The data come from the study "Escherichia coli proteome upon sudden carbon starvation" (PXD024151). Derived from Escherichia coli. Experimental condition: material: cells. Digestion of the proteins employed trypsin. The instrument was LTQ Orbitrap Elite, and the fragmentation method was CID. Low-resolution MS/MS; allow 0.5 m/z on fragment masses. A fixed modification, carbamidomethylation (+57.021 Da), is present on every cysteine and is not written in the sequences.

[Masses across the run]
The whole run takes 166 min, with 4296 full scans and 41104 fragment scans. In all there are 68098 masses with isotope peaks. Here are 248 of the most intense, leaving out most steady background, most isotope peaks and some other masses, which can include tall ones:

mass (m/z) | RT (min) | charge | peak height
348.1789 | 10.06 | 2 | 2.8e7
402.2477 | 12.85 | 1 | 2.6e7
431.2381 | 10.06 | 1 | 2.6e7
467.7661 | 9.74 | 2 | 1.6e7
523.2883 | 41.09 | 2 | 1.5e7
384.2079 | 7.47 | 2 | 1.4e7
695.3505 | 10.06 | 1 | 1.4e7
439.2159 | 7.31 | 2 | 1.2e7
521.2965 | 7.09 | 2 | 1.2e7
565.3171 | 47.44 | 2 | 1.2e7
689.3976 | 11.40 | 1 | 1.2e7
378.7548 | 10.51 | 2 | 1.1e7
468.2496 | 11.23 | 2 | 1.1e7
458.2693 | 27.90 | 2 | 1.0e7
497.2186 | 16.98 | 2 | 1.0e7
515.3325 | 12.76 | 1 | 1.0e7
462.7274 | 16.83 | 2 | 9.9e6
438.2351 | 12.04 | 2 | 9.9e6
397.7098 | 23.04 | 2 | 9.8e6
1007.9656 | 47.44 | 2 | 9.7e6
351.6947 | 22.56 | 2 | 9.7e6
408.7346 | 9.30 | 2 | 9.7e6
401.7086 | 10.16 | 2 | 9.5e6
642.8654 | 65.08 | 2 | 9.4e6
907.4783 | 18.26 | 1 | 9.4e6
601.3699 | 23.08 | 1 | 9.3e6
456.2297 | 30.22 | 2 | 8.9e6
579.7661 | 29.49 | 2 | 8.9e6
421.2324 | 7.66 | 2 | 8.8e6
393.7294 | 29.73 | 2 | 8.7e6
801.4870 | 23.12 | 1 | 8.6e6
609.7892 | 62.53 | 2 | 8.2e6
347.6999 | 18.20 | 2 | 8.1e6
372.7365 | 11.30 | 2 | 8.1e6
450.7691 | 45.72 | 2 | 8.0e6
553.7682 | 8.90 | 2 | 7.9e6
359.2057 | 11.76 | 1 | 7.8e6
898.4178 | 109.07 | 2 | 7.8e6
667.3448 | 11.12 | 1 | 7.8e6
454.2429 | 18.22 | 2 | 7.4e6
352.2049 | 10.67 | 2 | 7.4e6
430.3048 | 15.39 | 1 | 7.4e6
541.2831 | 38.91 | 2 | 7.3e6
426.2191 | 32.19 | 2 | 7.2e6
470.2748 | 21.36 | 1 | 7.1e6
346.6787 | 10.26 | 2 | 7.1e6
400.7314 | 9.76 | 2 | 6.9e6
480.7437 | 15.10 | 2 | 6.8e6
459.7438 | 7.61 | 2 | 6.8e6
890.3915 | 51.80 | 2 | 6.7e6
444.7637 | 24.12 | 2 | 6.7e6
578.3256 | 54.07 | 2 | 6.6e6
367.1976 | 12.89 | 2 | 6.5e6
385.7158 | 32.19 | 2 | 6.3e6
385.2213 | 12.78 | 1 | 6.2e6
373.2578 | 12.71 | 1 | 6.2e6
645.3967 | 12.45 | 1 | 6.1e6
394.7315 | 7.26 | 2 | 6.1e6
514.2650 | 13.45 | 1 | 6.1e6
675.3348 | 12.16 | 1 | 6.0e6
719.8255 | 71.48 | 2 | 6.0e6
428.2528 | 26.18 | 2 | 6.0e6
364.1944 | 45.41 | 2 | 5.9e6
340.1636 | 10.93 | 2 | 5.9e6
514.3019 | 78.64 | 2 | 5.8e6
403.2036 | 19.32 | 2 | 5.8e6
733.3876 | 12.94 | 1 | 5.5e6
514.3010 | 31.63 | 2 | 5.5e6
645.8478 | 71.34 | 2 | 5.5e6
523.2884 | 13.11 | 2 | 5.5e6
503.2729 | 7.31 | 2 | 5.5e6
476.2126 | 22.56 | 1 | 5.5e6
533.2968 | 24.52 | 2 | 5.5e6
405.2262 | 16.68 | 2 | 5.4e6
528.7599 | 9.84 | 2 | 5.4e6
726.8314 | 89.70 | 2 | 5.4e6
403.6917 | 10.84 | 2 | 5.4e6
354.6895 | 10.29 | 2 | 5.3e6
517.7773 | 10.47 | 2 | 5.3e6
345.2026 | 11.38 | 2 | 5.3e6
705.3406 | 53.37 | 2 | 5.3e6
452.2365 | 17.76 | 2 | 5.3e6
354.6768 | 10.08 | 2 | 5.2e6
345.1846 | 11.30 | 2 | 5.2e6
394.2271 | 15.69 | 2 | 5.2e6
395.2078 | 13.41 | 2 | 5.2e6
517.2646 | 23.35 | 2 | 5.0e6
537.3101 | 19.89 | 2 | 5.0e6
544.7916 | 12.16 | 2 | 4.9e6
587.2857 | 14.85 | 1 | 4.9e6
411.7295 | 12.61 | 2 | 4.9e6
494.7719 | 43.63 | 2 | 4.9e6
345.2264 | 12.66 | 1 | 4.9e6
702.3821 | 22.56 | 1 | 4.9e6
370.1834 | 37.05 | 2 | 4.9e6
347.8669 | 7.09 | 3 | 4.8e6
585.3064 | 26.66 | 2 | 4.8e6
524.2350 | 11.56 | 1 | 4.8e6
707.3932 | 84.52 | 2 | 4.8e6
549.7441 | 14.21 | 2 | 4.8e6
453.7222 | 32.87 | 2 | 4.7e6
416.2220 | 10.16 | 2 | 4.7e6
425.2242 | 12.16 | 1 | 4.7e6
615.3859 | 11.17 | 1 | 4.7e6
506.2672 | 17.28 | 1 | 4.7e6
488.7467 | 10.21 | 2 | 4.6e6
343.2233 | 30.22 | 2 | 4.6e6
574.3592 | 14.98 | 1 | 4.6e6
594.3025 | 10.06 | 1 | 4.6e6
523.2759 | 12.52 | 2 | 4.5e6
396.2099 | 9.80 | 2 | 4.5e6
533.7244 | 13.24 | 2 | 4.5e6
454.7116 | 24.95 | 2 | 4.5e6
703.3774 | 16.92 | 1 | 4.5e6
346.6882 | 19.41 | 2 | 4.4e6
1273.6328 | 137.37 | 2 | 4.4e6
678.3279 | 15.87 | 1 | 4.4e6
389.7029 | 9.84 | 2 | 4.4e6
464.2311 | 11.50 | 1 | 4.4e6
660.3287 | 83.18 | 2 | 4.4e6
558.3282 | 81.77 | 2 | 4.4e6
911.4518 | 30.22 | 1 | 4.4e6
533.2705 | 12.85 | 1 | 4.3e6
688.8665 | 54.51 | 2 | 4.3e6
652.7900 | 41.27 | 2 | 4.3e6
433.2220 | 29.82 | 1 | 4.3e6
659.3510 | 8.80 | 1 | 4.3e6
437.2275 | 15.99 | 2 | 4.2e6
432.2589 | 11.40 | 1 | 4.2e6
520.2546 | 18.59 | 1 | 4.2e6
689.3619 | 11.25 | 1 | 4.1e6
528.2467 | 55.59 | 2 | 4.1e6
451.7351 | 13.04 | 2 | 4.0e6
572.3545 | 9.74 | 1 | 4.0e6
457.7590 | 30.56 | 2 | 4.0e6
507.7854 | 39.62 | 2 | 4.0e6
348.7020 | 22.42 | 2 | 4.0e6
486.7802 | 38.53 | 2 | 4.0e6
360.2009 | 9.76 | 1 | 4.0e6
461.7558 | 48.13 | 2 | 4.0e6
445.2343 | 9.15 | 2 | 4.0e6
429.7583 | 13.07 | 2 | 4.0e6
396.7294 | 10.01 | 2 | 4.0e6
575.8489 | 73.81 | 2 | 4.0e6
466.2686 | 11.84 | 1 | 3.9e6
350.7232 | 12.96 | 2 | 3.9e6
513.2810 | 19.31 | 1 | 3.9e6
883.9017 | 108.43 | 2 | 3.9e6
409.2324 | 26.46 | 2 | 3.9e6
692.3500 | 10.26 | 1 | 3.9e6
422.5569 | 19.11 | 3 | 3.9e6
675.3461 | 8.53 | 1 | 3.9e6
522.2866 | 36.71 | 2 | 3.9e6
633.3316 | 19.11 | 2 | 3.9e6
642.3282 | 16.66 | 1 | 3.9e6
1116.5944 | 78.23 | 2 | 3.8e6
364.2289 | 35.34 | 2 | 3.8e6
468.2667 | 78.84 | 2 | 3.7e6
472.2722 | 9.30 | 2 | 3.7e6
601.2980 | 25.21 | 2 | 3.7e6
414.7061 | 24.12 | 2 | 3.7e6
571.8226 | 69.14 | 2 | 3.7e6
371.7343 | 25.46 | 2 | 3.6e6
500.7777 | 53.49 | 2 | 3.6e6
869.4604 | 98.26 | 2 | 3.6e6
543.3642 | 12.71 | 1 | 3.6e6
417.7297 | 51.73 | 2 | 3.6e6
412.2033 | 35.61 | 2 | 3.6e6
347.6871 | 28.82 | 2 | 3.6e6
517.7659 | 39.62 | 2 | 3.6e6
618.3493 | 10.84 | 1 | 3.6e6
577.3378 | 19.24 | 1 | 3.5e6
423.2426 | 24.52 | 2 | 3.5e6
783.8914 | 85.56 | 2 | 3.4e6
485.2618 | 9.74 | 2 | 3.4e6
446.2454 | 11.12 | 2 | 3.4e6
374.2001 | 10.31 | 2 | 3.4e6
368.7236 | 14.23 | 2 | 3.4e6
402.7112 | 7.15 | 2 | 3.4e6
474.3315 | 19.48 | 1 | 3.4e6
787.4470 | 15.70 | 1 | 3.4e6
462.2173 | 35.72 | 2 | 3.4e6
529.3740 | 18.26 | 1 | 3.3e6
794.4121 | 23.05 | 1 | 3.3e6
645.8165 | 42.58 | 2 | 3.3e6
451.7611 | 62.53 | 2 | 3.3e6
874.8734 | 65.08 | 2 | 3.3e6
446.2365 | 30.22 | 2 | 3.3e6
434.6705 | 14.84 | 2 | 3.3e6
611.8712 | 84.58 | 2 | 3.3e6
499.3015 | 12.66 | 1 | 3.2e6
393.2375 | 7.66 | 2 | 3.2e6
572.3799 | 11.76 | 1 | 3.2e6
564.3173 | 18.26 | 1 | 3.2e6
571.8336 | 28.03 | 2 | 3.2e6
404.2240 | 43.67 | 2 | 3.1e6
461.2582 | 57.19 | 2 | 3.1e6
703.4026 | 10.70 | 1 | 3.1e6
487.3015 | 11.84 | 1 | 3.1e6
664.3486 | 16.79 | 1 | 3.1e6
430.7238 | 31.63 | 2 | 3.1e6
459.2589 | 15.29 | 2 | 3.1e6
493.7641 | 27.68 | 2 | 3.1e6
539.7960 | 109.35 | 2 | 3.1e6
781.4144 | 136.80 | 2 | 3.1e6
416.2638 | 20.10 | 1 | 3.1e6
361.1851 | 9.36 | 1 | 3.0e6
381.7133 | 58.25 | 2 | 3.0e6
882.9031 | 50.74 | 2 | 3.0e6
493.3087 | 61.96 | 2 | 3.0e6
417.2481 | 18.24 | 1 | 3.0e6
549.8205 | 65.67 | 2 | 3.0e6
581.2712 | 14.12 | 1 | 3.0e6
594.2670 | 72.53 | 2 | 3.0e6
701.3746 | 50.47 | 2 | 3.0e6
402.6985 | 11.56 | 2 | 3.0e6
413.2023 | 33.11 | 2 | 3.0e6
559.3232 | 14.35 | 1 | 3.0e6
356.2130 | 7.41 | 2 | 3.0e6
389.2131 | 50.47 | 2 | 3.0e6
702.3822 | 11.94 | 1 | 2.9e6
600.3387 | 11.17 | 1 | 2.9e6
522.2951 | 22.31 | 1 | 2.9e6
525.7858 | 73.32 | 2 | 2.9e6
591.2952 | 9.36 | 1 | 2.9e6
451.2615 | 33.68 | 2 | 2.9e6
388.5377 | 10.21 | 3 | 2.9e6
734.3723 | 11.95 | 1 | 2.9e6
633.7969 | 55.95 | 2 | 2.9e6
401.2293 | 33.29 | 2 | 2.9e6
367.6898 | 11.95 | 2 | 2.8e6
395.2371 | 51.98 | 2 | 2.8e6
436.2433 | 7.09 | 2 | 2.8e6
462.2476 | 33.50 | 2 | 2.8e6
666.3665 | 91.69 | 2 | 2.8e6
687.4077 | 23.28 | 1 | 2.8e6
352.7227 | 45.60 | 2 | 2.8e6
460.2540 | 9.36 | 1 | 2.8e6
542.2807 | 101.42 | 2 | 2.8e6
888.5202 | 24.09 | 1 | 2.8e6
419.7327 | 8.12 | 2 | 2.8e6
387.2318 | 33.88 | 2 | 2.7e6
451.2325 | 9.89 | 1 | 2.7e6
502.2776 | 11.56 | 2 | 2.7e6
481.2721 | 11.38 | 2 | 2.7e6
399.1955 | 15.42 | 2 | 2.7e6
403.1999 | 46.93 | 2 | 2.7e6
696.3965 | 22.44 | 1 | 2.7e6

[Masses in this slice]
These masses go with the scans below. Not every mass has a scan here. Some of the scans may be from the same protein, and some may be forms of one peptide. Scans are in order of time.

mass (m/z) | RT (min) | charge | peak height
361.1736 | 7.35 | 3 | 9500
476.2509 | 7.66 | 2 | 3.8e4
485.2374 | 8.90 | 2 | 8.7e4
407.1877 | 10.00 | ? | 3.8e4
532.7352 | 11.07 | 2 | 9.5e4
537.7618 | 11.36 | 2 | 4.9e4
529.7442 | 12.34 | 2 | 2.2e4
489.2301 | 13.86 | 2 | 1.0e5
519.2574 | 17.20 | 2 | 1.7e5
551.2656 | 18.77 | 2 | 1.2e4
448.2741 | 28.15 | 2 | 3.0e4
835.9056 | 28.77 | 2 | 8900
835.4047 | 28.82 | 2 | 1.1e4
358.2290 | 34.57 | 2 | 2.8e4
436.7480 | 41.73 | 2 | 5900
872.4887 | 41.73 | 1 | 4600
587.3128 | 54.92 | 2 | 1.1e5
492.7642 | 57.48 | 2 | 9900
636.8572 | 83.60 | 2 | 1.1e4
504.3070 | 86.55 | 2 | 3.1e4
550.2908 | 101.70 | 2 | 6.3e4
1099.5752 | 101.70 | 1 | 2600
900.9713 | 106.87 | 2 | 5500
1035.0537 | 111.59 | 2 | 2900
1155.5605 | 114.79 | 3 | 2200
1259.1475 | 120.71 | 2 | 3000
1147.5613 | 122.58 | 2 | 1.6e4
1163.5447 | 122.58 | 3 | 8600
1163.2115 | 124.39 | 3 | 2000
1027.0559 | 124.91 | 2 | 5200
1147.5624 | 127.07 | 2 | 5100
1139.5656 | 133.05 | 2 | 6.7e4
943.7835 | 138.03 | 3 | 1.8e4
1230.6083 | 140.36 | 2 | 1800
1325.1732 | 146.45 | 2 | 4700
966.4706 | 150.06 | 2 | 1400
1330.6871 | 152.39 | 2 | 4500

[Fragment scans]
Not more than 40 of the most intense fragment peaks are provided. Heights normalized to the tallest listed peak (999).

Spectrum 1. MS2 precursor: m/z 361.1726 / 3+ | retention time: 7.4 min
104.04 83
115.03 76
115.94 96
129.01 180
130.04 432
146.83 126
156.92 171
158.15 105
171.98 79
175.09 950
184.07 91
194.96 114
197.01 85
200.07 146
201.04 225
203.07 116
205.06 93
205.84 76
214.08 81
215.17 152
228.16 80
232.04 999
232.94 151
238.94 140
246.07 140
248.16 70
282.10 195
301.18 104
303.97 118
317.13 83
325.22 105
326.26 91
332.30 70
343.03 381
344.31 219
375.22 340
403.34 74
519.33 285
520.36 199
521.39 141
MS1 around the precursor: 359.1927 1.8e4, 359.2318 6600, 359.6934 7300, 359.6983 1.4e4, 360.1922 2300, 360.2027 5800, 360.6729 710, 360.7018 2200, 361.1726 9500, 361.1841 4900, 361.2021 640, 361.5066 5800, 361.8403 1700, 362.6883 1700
Call: MSGGETDTRK - fairly confident
Ions assigned:
mz,ion
519.33,y4
375.22,y6++
232.04,b5++
282.10,b6++
201.04,b2-H2O
248.16,a3
104.04,Imm-M

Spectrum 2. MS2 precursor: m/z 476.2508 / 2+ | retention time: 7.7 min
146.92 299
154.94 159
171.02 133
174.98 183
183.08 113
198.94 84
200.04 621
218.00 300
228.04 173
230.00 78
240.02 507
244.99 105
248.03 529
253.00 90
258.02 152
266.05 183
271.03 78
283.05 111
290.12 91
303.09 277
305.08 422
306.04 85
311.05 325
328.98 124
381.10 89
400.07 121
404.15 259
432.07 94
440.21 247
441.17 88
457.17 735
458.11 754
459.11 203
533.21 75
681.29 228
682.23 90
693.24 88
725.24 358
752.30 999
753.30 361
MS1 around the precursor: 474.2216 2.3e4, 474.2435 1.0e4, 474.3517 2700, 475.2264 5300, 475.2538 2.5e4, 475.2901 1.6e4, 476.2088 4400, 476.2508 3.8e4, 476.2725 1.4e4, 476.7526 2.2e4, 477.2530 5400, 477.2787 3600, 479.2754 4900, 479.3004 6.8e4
Call: AKAGNEYAK - confident
Ions assigned:
mz,ion
146.92,y1
218.00,y2
381.10,y3
681.29,y6
752.30,y7
200.04,b2
271.03,b3
183.08,b2-NH3
253.00,b3-H2O
311.05,b4-NH3
682.23,y6 iso1
753.30,y7 iso1

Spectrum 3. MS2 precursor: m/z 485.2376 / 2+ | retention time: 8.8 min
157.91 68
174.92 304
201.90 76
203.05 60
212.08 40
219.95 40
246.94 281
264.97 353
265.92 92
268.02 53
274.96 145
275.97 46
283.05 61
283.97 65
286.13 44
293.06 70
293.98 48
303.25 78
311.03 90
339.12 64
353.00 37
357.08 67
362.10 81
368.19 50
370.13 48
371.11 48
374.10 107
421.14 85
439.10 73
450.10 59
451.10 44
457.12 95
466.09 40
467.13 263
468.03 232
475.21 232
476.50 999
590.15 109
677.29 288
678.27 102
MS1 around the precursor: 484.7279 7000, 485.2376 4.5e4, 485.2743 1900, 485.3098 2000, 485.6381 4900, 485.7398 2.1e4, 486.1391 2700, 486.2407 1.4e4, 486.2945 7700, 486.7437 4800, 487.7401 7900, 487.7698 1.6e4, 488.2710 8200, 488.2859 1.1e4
Call: EYSDTAKR - confident
Ions assigned:
mz,ion
174.92,y1
303.25,y2
374.10,y3
475.21,y4
590.15,y5
677.29,y6
339.12,y6++
293.06,b2
286.13,y2-NH3
357.08,y3-NH3
457.12,y4-H2O
274.96,b2-H2O
362.10,b3-H2O
264.97,a2
467.13,a4
476.50,prec-H2O++
678.27,y6 iso1

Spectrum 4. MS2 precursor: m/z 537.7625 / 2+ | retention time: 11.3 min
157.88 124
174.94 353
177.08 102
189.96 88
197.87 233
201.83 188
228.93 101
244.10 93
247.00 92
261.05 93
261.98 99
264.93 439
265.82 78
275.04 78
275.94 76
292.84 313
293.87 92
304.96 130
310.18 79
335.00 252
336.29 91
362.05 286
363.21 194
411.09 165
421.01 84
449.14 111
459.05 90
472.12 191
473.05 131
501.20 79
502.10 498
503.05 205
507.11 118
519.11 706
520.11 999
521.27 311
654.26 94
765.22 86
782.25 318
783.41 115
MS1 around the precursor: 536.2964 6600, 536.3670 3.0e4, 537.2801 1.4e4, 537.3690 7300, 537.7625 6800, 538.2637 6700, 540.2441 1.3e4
Call: YEQDKTYK - fairly confident
Ions assigned:
mz,ion
310.18,y2
411.09,y3
654.26,y5
782.25,y6
292.84,b2
421.01,b3
765.22,b6
275.04,b2-H2O
264.93,a2
783.41,y6 iso1

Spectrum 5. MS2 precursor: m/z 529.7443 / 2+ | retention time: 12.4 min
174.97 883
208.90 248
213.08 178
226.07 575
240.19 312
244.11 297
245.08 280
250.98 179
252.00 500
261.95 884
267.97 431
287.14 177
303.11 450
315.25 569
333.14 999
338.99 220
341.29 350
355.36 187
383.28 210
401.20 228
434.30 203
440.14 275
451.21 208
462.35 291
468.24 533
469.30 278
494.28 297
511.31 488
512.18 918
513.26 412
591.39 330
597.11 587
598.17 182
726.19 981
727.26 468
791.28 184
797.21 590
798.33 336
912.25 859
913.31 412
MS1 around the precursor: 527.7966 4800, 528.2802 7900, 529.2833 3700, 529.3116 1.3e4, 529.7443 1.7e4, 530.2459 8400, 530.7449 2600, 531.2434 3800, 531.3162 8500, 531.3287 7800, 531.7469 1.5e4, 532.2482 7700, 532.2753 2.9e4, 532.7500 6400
Call: [-17.0265]-QRAEEEADK - confident
Ions assigned:
mz,ion
261.95,y2
333.14,y3
462.35,y4
591.39,y5
791.28,y7
267.97,b2
338.99,b3
468.24,b4
597.11,b5
726.19,b6
797.21,b7
912.25,b8
244.11,y2-H2O
287.14,y5-H2O++
250.98,b2-NH3
451.21,b4-NH3
240.19,a2
440.14,a4
598.17,b5 iso1
727.26,b6 iso1
798.33,b7 iso1
913.31,b8 iso1

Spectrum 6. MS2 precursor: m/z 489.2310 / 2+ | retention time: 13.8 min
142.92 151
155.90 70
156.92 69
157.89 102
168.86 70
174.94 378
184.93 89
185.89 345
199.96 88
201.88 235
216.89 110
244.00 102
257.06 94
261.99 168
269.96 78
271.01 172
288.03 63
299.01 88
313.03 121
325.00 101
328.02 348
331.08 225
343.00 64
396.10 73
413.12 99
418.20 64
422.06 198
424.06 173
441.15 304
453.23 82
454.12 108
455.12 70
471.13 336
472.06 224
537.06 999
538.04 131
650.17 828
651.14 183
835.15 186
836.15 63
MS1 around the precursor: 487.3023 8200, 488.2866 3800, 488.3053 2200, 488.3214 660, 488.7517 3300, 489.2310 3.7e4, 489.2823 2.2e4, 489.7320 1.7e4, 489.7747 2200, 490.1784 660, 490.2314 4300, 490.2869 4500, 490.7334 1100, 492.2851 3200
Call: AAGQIDCSR - confident
Ions assigned:
mz,ion
174.94,y1
261.99,y2
422.06,y3
537.06,y4
650.17,y5
835.15,y7
418.20,y7++
454.12,y8++
142.92,b2
199.96,b3
328.02,b4
441.15,b5
157.89,y1-NH3
244.00,y2-H2O
424.06,b5-NH3
413.12,a5
538.04,y4 iso1
651.14,y5 iso1
836.15,y7 iso1

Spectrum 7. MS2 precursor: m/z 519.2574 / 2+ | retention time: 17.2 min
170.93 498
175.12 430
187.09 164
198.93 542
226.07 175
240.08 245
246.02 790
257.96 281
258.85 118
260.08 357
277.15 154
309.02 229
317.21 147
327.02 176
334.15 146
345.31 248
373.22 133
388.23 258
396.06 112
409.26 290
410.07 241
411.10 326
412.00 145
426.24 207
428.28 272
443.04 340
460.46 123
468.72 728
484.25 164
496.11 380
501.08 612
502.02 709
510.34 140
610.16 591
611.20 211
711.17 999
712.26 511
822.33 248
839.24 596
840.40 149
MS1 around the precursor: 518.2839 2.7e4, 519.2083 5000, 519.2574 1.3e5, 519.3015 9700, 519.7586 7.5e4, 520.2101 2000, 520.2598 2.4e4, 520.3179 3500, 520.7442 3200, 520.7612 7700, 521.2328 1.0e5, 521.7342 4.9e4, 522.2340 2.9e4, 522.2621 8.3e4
Call: TPQTNSYAR - confident
Ions assigned:
mz,ion
175.12,y1
246.02,y2
496.11,y4
610.16,y5
711.17,y6
839.24,y7
468.72,y8++
198.93,b2
327.02,b3
309.02,b3-H2O
170.93,a2
411.10,b4-NH3 or y7-H2O++
510.34,prec-H2O++
712.26,y6 iso1
840.40,y7 iso1

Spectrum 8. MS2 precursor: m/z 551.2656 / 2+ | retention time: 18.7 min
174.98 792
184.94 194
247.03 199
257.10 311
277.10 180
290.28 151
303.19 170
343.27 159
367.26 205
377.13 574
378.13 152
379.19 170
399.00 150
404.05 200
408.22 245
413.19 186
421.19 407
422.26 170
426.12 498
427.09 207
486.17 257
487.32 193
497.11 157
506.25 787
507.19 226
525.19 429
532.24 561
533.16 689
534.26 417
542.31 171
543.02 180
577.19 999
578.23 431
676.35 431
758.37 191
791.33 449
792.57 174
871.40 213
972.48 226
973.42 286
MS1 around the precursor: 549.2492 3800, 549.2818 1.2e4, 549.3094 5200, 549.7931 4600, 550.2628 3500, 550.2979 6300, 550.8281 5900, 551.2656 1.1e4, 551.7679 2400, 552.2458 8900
Call: [-17.0265]-QAKDVAESDR - confident
Ions assigned:
mz,ion
174.98,y1
377.13,y3
506.25,y4
577.19,y5
676.35,y6
791.33,y7
426.12,b4
525.19,b5
972.48,y9-H2O
973.42,y9-NH3
408.22,b4-H2O
542.31,prec-H2O++
378.13,y3 iso1
578.23,y5 iso1

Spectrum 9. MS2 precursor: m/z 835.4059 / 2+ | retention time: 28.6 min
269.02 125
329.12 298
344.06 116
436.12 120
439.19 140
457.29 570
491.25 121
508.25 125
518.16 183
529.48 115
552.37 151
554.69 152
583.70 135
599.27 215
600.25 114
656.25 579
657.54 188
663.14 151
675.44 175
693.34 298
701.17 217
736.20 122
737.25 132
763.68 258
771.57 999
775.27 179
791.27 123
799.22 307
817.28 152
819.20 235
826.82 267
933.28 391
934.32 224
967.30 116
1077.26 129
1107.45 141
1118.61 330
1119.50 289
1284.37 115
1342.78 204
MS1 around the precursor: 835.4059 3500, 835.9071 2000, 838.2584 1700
Call: YTDATGKNYGAAQPGR - fairly confident
Ions assigned:
mz,ion
329.12,y3
457.29,y4
599.27,y6
656.25,y7
819.20,y8
933.28,y9
1118.61,y11
552.37,b5
737.25,b7
439.19,y4-H2O
934.32,y9 iso1
1119.50,y11 iso1

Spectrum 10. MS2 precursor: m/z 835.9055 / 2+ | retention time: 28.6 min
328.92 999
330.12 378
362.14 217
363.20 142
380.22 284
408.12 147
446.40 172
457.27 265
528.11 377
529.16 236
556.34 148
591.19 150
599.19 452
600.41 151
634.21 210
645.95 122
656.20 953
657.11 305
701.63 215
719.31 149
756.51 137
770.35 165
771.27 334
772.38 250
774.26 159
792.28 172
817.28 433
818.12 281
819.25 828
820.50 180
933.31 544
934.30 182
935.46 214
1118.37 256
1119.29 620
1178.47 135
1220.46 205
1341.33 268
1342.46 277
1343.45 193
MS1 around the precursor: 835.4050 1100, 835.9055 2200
Call: YTDATGKNYGAAQPGR selected as M+1 - confident
Ions assigned:
mz,ion
328.92,y3
457.27,y4
528.11,y5
599.19,y6
656.20,y7
819.25,y8
933.31,y9
1118.37,y11
645.95,y13++
1341.33,b13
362.14,b3-H2O
591.19,b6-H2O
719.31,b7-H2O
657.11,y7 iso1
934.30,y9 iso1
1342.46,b13 iso1

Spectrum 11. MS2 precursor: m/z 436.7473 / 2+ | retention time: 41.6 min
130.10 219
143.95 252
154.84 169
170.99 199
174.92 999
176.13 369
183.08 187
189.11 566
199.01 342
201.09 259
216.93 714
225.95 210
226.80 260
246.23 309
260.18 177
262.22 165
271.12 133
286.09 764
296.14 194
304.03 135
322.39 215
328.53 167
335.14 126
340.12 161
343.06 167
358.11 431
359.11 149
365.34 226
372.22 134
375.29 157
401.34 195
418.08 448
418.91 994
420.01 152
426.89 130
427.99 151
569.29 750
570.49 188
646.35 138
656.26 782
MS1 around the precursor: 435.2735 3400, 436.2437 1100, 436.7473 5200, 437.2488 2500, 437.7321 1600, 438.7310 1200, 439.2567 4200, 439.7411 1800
Call: DTSPILAR - confident
Ions assigned:
mz,ion
174.92,y1
246.23,y2
569.29,y5
656.26,y6
216.93,b2
304.03,b3
199.01,b2-H2O
286.09,b3-H2O
189.11,a2
570.49,y5 iso1

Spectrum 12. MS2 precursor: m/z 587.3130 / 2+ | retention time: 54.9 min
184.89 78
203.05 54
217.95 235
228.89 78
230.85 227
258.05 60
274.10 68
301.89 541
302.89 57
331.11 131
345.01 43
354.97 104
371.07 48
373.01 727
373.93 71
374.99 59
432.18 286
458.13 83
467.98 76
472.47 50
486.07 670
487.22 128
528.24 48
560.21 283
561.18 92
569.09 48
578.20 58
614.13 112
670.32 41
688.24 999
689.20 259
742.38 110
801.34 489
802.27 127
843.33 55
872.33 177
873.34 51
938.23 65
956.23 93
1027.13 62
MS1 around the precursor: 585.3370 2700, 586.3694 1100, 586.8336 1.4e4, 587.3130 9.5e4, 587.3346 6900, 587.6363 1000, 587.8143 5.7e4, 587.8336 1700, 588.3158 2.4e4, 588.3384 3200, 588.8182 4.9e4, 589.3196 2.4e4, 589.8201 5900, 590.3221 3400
Call: unidentified

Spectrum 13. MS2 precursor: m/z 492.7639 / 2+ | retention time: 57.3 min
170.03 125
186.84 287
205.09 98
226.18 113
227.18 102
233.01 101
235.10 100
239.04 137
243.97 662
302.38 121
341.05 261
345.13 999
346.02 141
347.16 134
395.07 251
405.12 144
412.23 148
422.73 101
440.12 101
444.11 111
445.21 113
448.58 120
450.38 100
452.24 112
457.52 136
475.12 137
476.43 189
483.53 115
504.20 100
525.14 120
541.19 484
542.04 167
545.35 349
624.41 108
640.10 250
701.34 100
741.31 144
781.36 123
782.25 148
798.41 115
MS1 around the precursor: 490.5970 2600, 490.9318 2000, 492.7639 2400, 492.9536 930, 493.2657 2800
Call: WN[-17.0265]GVTVTPK - leaning
Ions assigned:
mz,ion
243.97,y2
345.13,y3
444.11,y4
545.35,y5
701.34,y7
798.41,y8
341.05,b3
440.12,b4
541.19,b5
741.31,b7
226.18,y2-H2O
781.36,y8-NH3
542.04,b5 iso1

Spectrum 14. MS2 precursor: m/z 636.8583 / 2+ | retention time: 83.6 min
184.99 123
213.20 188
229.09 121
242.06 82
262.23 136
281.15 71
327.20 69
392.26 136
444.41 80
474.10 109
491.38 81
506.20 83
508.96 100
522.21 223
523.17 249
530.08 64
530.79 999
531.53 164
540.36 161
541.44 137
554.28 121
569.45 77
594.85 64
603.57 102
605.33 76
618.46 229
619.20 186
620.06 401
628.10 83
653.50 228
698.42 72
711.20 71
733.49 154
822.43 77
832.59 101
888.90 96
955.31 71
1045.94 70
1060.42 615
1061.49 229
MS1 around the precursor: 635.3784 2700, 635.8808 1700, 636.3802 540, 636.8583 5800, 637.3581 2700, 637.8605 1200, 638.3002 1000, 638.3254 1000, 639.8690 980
Call: LVPMVIEQTSR - confident
Ions assigned:
mz,ion
262.23,y2
491.38,y4
620.06,y5
733.49,y6
832.59,y7
1060.42,y9
530.79,y9++
213.20,b2
540.36,b5
653.50,b6
628.10,prec-H2O++
1061.49,y9 iso1

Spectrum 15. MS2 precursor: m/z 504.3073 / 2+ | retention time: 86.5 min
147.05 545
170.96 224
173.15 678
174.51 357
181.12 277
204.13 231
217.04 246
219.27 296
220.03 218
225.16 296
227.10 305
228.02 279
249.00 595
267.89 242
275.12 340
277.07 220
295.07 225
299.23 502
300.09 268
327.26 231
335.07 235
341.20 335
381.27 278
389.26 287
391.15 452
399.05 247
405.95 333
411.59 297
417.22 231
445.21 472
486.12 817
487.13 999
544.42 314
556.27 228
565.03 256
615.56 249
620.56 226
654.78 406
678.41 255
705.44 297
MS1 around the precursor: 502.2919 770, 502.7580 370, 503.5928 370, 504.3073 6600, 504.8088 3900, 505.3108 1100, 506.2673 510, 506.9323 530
Call: no reliable match

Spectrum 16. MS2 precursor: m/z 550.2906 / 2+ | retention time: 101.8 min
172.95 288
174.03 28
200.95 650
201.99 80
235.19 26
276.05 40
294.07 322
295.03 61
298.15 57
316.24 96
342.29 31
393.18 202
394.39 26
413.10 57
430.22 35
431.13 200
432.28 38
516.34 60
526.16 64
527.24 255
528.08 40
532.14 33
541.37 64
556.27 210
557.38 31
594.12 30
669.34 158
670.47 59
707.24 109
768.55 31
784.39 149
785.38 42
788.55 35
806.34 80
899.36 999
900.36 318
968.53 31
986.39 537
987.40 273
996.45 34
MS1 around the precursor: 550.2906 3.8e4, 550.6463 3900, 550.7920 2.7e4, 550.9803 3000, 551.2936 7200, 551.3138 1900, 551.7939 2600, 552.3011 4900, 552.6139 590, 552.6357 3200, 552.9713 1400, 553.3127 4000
Call: ISDDLYVFK - confident
Ions assigned:
mz,ion
294.07,y2
393.18,y3
556.27,y4
669.34,y5
784.39,y6
899.36,y7
986.39,y8
200.95,b2
316.24,b3
431.13,b4
707.24,b6
806.34,b7
276.05,y2-H2O
968.53,y8-H2O
298.15,b3-H2O
413.10,b4-H2O
526.16,b5-H2O
172.95,a2
541.37,prec-H2O++
432.28,b4 iso1
557.38,y4 iso1
670.47,y5 iso1
785.38,y6 iso1
900.36,y7 iso1
987.40,y8 iso1

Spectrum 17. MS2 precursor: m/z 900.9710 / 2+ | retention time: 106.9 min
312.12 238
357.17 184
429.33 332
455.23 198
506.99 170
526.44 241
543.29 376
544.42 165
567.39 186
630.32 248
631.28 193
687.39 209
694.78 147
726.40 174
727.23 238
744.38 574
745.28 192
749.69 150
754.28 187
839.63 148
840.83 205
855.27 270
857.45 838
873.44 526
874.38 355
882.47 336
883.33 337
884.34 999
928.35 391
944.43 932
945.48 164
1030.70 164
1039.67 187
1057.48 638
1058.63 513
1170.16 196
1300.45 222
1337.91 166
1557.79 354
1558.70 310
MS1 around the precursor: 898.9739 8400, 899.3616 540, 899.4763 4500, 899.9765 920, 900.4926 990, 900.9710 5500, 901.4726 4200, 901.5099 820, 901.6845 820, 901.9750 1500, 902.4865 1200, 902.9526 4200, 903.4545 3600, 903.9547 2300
Call: ALESTELLAENSADLPK - confident
Ions assigned:
mz,ion
357.17,y3
543.29,y5
630.32,y6
873.44,y8
944.43,y9
1057.48,y10
631.28,b6
857.45,b8
928.35,b9
1557.79,b15
455.23,y4-NH3
726.40,y7-H2O or b7-H2O
744.38,y7 or b7
544.42,y5 iso1
874.38,y8 iso1
945.48,y9 iso1
1058.63,y10 iso1
1558.70,b15 iso1

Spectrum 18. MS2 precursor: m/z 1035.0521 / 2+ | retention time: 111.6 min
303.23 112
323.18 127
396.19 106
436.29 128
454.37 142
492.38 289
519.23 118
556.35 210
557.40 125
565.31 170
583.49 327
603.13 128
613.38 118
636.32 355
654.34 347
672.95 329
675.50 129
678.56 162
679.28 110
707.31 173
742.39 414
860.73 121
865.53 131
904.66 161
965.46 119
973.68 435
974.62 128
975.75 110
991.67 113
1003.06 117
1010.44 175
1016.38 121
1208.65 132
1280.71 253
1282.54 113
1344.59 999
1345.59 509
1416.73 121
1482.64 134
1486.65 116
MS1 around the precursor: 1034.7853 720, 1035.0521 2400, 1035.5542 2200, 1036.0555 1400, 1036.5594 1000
Call: [-17.0265]-QQLTEAAPPLPVVSVPHM[+15.9949]R - fairly confident
Ions assigned:
mz,ion
556.35,y4
742.39,y6
519.23,y9++
1344.59,y12
672.95,y12++
1486.65,y14
454.37,b4
583.49,b5
654.34,b6
436.29,b4-H2O
565.31,b5-H2O
636.32,b6-H2O
707.31,b7-H2O
1345.59,y12 iso1

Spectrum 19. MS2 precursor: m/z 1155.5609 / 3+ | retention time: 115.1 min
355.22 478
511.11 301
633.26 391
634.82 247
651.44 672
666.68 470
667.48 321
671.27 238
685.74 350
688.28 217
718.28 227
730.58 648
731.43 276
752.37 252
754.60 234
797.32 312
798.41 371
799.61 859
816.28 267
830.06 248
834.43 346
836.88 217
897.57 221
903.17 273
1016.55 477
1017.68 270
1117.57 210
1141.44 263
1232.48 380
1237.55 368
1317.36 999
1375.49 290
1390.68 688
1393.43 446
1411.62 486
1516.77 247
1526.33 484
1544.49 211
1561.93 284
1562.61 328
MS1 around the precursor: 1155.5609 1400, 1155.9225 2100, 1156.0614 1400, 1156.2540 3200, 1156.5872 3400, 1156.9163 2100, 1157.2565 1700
Call: SATDAANAAQNRASTTMDVQSAADDTGLPM[+15.9949]LVVR - tentative
Ions assigned:
mz,ion
633.26,y5
730.58,y6
1117.57,b23++
1232.48,b25++
355.22,y3-H2O
731.43,y6 iso1

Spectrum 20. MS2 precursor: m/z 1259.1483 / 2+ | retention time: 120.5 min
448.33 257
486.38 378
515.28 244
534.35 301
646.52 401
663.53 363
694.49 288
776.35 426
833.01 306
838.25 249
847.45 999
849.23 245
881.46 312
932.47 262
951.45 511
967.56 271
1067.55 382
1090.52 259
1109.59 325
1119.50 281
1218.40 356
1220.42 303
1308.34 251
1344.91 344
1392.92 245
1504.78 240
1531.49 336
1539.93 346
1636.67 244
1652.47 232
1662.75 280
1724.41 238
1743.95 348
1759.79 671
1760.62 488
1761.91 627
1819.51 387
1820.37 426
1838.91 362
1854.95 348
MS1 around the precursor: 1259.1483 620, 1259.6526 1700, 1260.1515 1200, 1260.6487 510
Call: LGTLTGNTPLNQAQNFALQSDSAR - fairly confident
Ions assigned:
mz,ion
448.33,y4
663.53,y6
776.35,y7
847.45,y8
1662.75,y15
1759.79,y16
486.38,b5
1854.95,b18
1090.52,y10-H2O
838.25,b9-NH3
951.45,b10-NH3
515.28,a6
1760.62,y16 iso1

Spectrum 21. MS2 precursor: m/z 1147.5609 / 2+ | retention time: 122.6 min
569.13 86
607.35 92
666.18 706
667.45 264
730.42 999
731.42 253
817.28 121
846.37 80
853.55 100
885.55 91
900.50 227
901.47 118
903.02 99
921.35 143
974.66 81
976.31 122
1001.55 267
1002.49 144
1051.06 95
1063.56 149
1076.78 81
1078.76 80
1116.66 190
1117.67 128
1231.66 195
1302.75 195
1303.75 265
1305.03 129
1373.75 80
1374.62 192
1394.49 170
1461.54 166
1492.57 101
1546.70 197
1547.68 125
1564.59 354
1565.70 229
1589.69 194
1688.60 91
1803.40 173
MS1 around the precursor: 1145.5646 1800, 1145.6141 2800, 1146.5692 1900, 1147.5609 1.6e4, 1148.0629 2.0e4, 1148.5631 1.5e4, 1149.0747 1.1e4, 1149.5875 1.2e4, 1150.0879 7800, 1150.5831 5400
Call: ASTTMDVQSAADDTGLPM[+15.9949]LVVR - fairly confident
Ions assigned:
mz,ion
730.42,y6
900.50,y8
1001.55,y9
1116.66,y10
1231.66,y11
1302.75,y12
1373.75,y13
607.35,b6
921.35,b9
1063.56,b11
1394.49,b14
1564.59,b16
817.28,b8-NH3
1546.70,b16-H2O
731.42,y6 iso1
901.47,y8 iso1
1002.49,y9 iso1
1117.67,y10 iso1
1565.70,b16 iso1

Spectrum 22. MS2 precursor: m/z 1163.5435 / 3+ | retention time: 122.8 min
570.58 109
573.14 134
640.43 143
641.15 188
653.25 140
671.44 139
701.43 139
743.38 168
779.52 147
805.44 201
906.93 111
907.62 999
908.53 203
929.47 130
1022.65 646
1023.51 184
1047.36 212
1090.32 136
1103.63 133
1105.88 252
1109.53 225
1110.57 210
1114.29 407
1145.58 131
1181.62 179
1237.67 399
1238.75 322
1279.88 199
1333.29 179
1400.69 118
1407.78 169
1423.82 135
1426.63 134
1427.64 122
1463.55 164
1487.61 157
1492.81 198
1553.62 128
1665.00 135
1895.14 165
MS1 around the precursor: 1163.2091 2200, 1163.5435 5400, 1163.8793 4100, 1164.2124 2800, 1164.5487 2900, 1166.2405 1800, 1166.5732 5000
Call: SQGNMAVTYKPLSDSDWQELGASDPGLASGDYK selected as M+1 - tentative; else SQGN[+0.9840]MAVTYKPLSDSDWQELGASDPGLASGDYK - doubtful
Ions assigned, taking the likeliest candidate:
mz,ion
640.43,y6
907.62,y9
1022.65,y10
1109.53,y11
1237.67,y13
1400.69,y26++
1492.81,b14
671.44,b7-NH3
1145.58,b21-H2O++
908.53,y9 iso1
1023.51,y10 iso1
1238.75,y13 iso1

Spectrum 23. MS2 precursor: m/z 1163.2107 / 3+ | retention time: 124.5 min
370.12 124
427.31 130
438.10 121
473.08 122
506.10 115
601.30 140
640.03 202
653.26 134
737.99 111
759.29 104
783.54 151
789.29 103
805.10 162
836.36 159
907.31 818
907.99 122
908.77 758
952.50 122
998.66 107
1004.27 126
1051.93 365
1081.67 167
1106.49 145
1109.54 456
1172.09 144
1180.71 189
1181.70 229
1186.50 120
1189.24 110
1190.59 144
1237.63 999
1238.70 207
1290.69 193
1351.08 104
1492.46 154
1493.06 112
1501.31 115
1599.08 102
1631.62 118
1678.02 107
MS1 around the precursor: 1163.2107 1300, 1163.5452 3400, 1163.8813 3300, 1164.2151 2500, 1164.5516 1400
Call: SQGNMAVTYKPLSDSDWQELGASDPGLASGDYK - fairly confident
Ions assigned:
mz,ion
907.31,y9
1109.54,y11
1180.71,y12
1237.63,y13
998.66,y19++
789.29,b8
952.50,b9
1290.69,b12
370.12,b4-NH3
1238.70,y13 iso1

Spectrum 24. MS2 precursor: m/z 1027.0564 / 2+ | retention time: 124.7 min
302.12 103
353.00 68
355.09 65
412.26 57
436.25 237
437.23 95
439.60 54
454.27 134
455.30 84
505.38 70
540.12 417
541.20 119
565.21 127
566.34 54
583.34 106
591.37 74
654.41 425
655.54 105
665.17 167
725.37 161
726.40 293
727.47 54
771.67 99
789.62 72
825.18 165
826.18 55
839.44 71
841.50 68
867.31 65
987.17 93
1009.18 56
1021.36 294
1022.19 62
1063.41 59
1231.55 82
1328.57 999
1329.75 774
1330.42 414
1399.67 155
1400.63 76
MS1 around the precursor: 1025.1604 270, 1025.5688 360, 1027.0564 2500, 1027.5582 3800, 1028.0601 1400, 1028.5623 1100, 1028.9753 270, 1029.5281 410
Against scan 18, this peptide measures about 15.99 Da lighter. Shared peaks include scan 18's b4, b5 and b6. Moved by the same mass, divided by the ion's charge: scan 18's y4 to 540.12, y6 to 726.40, y12 to 1328.57, y12++ to 665.17.
Call: [-17.0265]-QQLTEAAPPLPVVSVPHMR - confident
Ions assigned:
mz,ion
540.12,y4
726.40,y6
825.18,y7
1021.36,y9
1231.55,y11
1328.57,y12
665.17,y12++
1399.67,y13
353.00,b3
454.27,b4
583.34,b5
654.41,b6
725.37,b7
436.25,b4-H2O
565.21,b5-H2O
541.20,y4 iso1
655.54,b6 iso1
727.47,y6 iso1
826.18,y7 iso1
1022.19,y9 iso1
1329.75,y12 iso1
1400.63,y13 iso1

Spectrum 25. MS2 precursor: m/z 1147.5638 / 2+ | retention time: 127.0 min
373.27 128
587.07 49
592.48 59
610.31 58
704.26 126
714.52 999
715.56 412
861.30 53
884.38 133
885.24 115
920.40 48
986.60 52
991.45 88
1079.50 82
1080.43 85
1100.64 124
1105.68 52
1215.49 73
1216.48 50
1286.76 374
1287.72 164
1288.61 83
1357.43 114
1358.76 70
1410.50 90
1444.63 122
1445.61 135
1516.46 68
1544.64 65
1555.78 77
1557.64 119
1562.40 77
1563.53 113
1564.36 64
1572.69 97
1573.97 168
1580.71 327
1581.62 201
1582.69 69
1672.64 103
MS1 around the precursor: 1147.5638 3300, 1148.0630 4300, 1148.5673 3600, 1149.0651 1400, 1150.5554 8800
Call: ASTTM[+15.9949]DVQSAADDTGLPMLVVR - fairly confident
Ions assigned:
mz,ion
373.27,y3
714.52,y6
884.38,y8
1100.64,y10
1215.49,y11
1286.76,y12
1357.43,y13
1444.63,y14
1572.69,y15
1079.50,b11
1410.50,b14
1580.71,b16
1555.78,y15-NH3
704.26,b7-H2O
920.40,b9-NH3
991.45,b10-NH3
1563.53,b16-NH3
715.56,y6 iso1
1216.48,y11 iso1
1287.72,y12 iso1
1445.61,y14 iso1
1564.36,b16-NH3 iso1
1581.62,b16 iso1

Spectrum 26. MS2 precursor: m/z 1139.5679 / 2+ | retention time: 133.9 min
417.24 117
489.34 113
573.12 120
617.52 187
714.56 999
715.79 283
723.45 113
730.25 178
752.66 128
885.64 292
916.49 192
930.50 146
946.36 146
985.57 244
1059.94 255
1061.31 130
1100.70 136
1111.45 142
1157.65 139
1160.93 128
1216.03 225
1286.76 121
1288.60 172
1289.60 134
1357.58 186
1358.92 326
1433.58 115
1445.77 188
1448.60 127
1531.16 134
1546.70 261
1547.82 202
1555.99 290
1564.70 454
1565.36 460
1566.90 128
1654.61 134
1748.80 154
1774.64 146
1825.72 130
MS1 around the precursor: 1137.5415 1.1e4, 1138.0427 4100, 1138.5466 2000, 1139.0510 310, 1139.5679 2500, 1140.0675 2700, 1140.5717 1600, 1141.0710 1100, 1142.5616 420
Relative to scan 21, the neutral mass is about 15.99 Da lighter. Shared peaks include scan 21's b16. Moved by the same mass: scan 21's y6 to 714.56, y9 to 985.57, y10 to 1100.70, y12 to 1286.76, y13 to 1357.58.
Call: ASTTMDVQSAADDTGLPMLVVR - fairly confident
Ions assigned:
mz,ion
617.52,y5
714.56,y6
985.57,y9
1100.70,y10
1286.76,y12
1357.58,y13
1564.70,b16
1433.58,b15-H2O
1546.70,b16-H2O

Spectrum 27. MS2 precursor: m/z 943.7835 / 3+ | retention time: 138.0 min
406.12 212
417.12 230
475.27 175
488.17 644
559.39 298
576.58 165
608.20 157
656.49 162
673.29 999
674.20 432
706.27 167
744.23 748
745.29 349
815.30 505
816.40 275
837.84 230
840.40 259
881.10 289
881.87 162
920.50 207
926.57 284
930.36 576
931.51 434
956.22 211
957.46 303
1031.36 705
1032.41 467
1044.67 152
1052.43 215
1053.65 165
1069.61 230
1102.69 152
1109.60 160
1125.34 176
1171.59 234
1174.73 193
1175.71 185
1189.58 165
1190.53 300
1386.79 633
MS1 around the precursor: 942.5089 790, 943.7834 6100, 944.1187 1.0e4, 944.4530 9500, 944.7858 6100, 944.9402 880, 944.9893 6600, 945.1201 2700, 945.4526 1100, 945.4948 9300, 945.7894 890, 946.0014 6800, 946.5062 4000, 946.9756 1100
Call: YSTEMMNVISAGLDKSATDAANAAQNR - confident
Ions assigned:
mz,ion
417.12,y3
488.17,y4
559.39,y5
673.29,y6
744.23,y7
815.30,y8
930.36,y9
1031.36,y10
1189.58,y12
837.84,y17++
881.10,y18++
1109.60,y22++
956.22,b8
1171.59,b23++
1052.43,b9-NH3
674.20,y6 iso1
745.29,y7 iso1
816.40,y8 iso1
931.51,y9 iso1
1032.41,y10 iso1

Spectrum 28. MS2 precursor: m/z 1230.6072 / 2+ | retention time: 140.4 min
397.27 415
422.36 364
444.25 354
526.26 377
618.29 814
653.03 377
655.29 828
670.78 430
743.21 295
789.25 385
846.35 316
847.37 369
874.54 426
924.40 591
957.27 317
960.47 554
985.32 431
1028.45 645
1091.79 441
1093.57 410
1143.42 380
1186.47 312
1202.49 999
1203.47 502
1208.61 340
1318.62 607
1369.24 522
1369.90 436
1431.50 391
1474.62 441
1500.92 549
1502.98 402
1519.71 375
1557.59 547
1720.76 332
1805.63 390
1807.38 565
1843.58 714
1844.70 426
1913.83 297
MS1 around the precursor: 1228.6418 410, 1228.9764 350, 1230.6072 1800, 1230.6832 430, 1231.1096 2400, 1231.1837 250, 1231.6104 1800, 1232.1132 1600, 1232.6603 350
Call: [-17.0265]-QREEESVTSLVQMGGVEAIGMAR - confident
Ions assigned:
mz,ion
618.29,y6
846.35,y8
960.47,y10
1091.79,y11
1318.62,y13
1431.50,y14
1805.63,y18
397.27,b3
526.26,b4
655.29,b5
1557.59,b14
1913.83,b18
924.40,b8-H2O

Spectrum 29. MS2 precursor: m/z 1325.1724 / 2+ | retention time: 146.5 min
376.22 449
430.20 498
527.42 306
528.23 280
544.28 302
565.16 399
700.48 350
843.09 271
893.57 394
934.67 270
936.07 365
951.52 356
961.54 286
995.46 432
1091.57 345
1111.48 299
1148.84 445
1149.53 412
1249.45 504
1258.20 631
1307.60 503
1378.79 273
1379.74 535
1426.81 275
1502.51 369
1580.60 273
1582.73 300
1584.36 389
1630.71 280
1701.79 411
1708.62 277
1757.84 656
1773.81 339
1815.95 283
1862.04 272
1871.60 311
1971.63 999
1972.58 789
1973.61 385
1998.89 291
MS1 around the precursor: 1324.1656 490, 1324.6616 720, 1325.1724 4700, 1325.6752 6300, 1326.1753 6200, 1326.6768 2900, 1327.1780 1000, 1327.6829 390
Call: YLNFNQLSQYTEKADGVIFQTAV - fairly confident
Ions assigned:
mz,ion
565.16,y5
1148.84,y11
1378.79,y13
893.57,b7
1815.95,b15
1091.57,b9-NH3

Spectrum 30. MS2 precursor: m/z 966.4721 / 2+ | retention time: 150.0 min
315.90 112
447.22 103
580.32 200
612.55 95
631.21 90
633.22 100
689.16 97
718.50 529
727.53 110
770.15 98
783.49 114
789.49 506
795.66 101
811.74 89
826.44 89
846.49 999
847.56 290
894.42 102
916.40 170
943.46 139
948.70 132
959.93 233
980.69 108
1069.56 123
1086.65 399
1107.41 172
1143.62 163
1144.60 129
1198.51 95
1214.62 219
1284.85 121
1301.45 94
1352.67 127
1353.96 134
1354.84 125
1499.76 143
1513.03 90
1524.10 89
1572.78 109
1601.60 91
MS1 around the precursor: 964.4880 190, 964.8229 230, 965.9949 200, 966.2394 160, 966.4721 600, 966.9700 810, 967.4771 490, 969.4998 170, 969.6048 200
Call: VADFFMDFLGASEGLNAK - fairly confident
Ions assigned:
mz,ion
718.50,y7
789.49,y8
846.49,y9
1352.67,y13
1499.76,y14
580.32,b5
826.44,b7
1086.65,b9
1143.62,b10
1214.62,b11
1572.78,a15
847.56,y9 iso1
1144.60,b10 iso1

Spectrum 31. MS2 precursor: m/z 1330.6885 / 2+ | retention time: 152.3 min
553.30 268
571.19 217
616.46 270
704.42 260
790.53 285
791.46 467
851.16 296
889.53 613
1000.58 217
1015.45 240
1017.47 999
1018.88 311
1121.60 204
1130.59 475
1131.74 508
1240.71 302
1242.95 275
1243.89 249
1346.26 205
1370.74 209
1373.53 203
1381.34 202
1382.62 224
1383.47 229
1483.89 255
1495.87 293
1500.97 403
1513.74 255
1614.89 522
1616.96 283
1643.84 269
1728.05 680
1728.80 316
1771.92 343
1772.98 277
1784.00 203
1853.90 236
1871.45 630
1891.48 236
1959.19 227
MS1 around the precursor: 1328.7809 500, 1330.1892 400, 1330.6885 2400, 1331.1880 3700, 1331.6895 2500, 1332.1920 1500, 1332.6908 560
Call: SVSPGMSTDALNQEILQVSSQLLDK - fairly confident
Ions assigned:
mz,ion
616.46,y5
790.53,y7
889.53,y8
1017.47,y9
1130.59,y10
1500.97,y13
1614.89,y14
1728.05,y15
1643.84,b16
1771.92,b17
1000.58,y9-NH3
1483.89,y13-NH3
1513.74,b15-NH3
1853.90,b18-NH3
1772.98,b17 iso1

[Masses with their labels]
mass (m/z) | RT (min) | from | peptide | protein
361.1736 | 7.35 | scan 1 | MSGGETDTRK | hemG
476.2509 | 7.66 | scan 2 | AKAGNEYAK | acnB
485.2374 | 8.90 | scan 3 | EYSDTAKR | yodD
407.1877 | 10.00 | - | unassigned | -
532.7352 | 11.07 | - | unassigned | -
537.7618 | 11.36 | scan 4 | YEQDKTYK | ushA
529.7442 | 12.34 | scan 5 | [-17.0265]-QRAEEEADK | ispB
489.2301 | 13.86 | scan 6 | AAGQIDCSR | yagU
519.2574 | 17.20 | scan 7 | TPQTNSYAR | hemG
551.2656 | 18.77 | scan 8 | [-17.0265]-QAKDVAESDR | acnB
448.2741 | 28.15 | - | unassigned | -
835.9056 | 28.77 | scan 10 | YTDATGKNYGAAQPGR selected as M+1 | ygiB
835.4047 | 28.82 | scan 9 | YTDATGKNYGAAQPGR | ygiB
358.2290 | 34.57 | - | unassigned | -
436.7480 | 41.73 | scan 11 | DTSPILAR | phoH
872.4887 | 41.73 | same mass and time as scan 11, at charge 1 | DTSPILAR | phoH
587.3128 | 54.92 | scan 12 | unassigned | -
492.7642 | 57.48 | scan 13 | WN[-17.0265]GVTVTPK (uncertain) | ygiW, if the peptide is right
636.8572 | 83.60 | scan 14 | LVPMVIEQTSR | clpP
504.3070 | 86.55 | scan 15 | unassigned | -
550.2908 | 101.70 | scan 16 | ISDDLYVFK | ygiW
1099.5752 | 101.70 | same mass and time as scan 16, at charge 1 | ISDDLYVFK | ygiW
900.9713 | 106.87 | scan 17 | ALESTELLAENSADLPK | mscM
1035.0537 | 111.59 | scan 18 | [-17.0265]-QQLTEAAPPLPVVSVPHM[+15.9949]R | trpE
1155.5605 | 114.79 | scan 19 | SATDAANAAQNRASTTMDVQSAADDTGLPM[+15.9949]LVVR (uncertain) | bamC, if the peptide is right
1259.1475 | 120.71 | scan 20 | LGTLTGNTPLNQAQNFALQSDSAR | mscM
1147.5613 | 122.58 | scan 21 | ASTTMDVQSAADDTGLPM[+15.9949]LVVR | bamC
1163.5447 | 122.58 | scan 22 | SQGNMAVTYKPLSDSDWQELGASDPGLASGDYK selected as M+1 (only a guess) | bamC, if the peptide is right
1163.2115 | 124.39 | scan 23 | SQGNMAVTYKPLSDSDWQELGASDPGLASGDYK | bamC
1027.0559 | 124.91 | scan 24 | [-17.0265]-QQLTEAAPPLPVVSVPHMR | trpE
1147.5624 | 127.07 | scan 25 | ASTTM[+15.9949]DVQSAADDTGLPMLVVR | bamC
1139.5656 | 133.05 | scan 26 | ASTTMDVQSAADDTGLPMLVVR | bamC
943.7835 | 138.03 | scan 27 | YSTEMMNVISAGLDKSATDAANAAQNR | bamC
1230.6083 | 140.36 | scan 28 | [-17.0265]-QREEESVTSLVQMGGVEAIGMAR | phoH
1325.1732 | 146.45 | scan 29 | YLNFNQLSQYTEKADGVIFQTAV | acnB
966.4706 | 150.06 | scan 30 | VADFFMDFLGASEGLNAK | yejK
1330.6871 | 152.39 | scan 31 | SVSPGMSTDALNQEILQVSSQLLDK | mscM

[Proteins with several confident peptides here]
- Scans 1 and 7: 2 peptides of Protoporphyrinogen IX dehydrogenase [quinone] (hemG, P0ACB6). These scans cover residues 98-106 and 145-154 of its 181 residues.
- Scans 2, 8 and 29: 3 peptides of Aconitate hydratase B (acnB, P36683). These scans cover residues 136-144, 371-380 and 843-865 of its 865 residues.
- Scans 11 and 28: 2 peptides of Protein PhoH (phoH, P0A9K2). These scans cover residues 119-141 and 145-152 of its 354 residues.
- Scans 17, 20 and 31: 3 peptides of Miniconductance mechanosensitive channel MscM (mscM, P39285). These scans cover residues 96-120, 159-182 and 240-256 of its 1107 residues.
- Scans 21, 23, 25, 26 and 27: 3 peptides of Outer membrane protein assembly factor BamC (bamC, P0A903). These scans cover residues 197-245 and 272-304 of its 344 residues. Scans 19 and 22 may belong here too.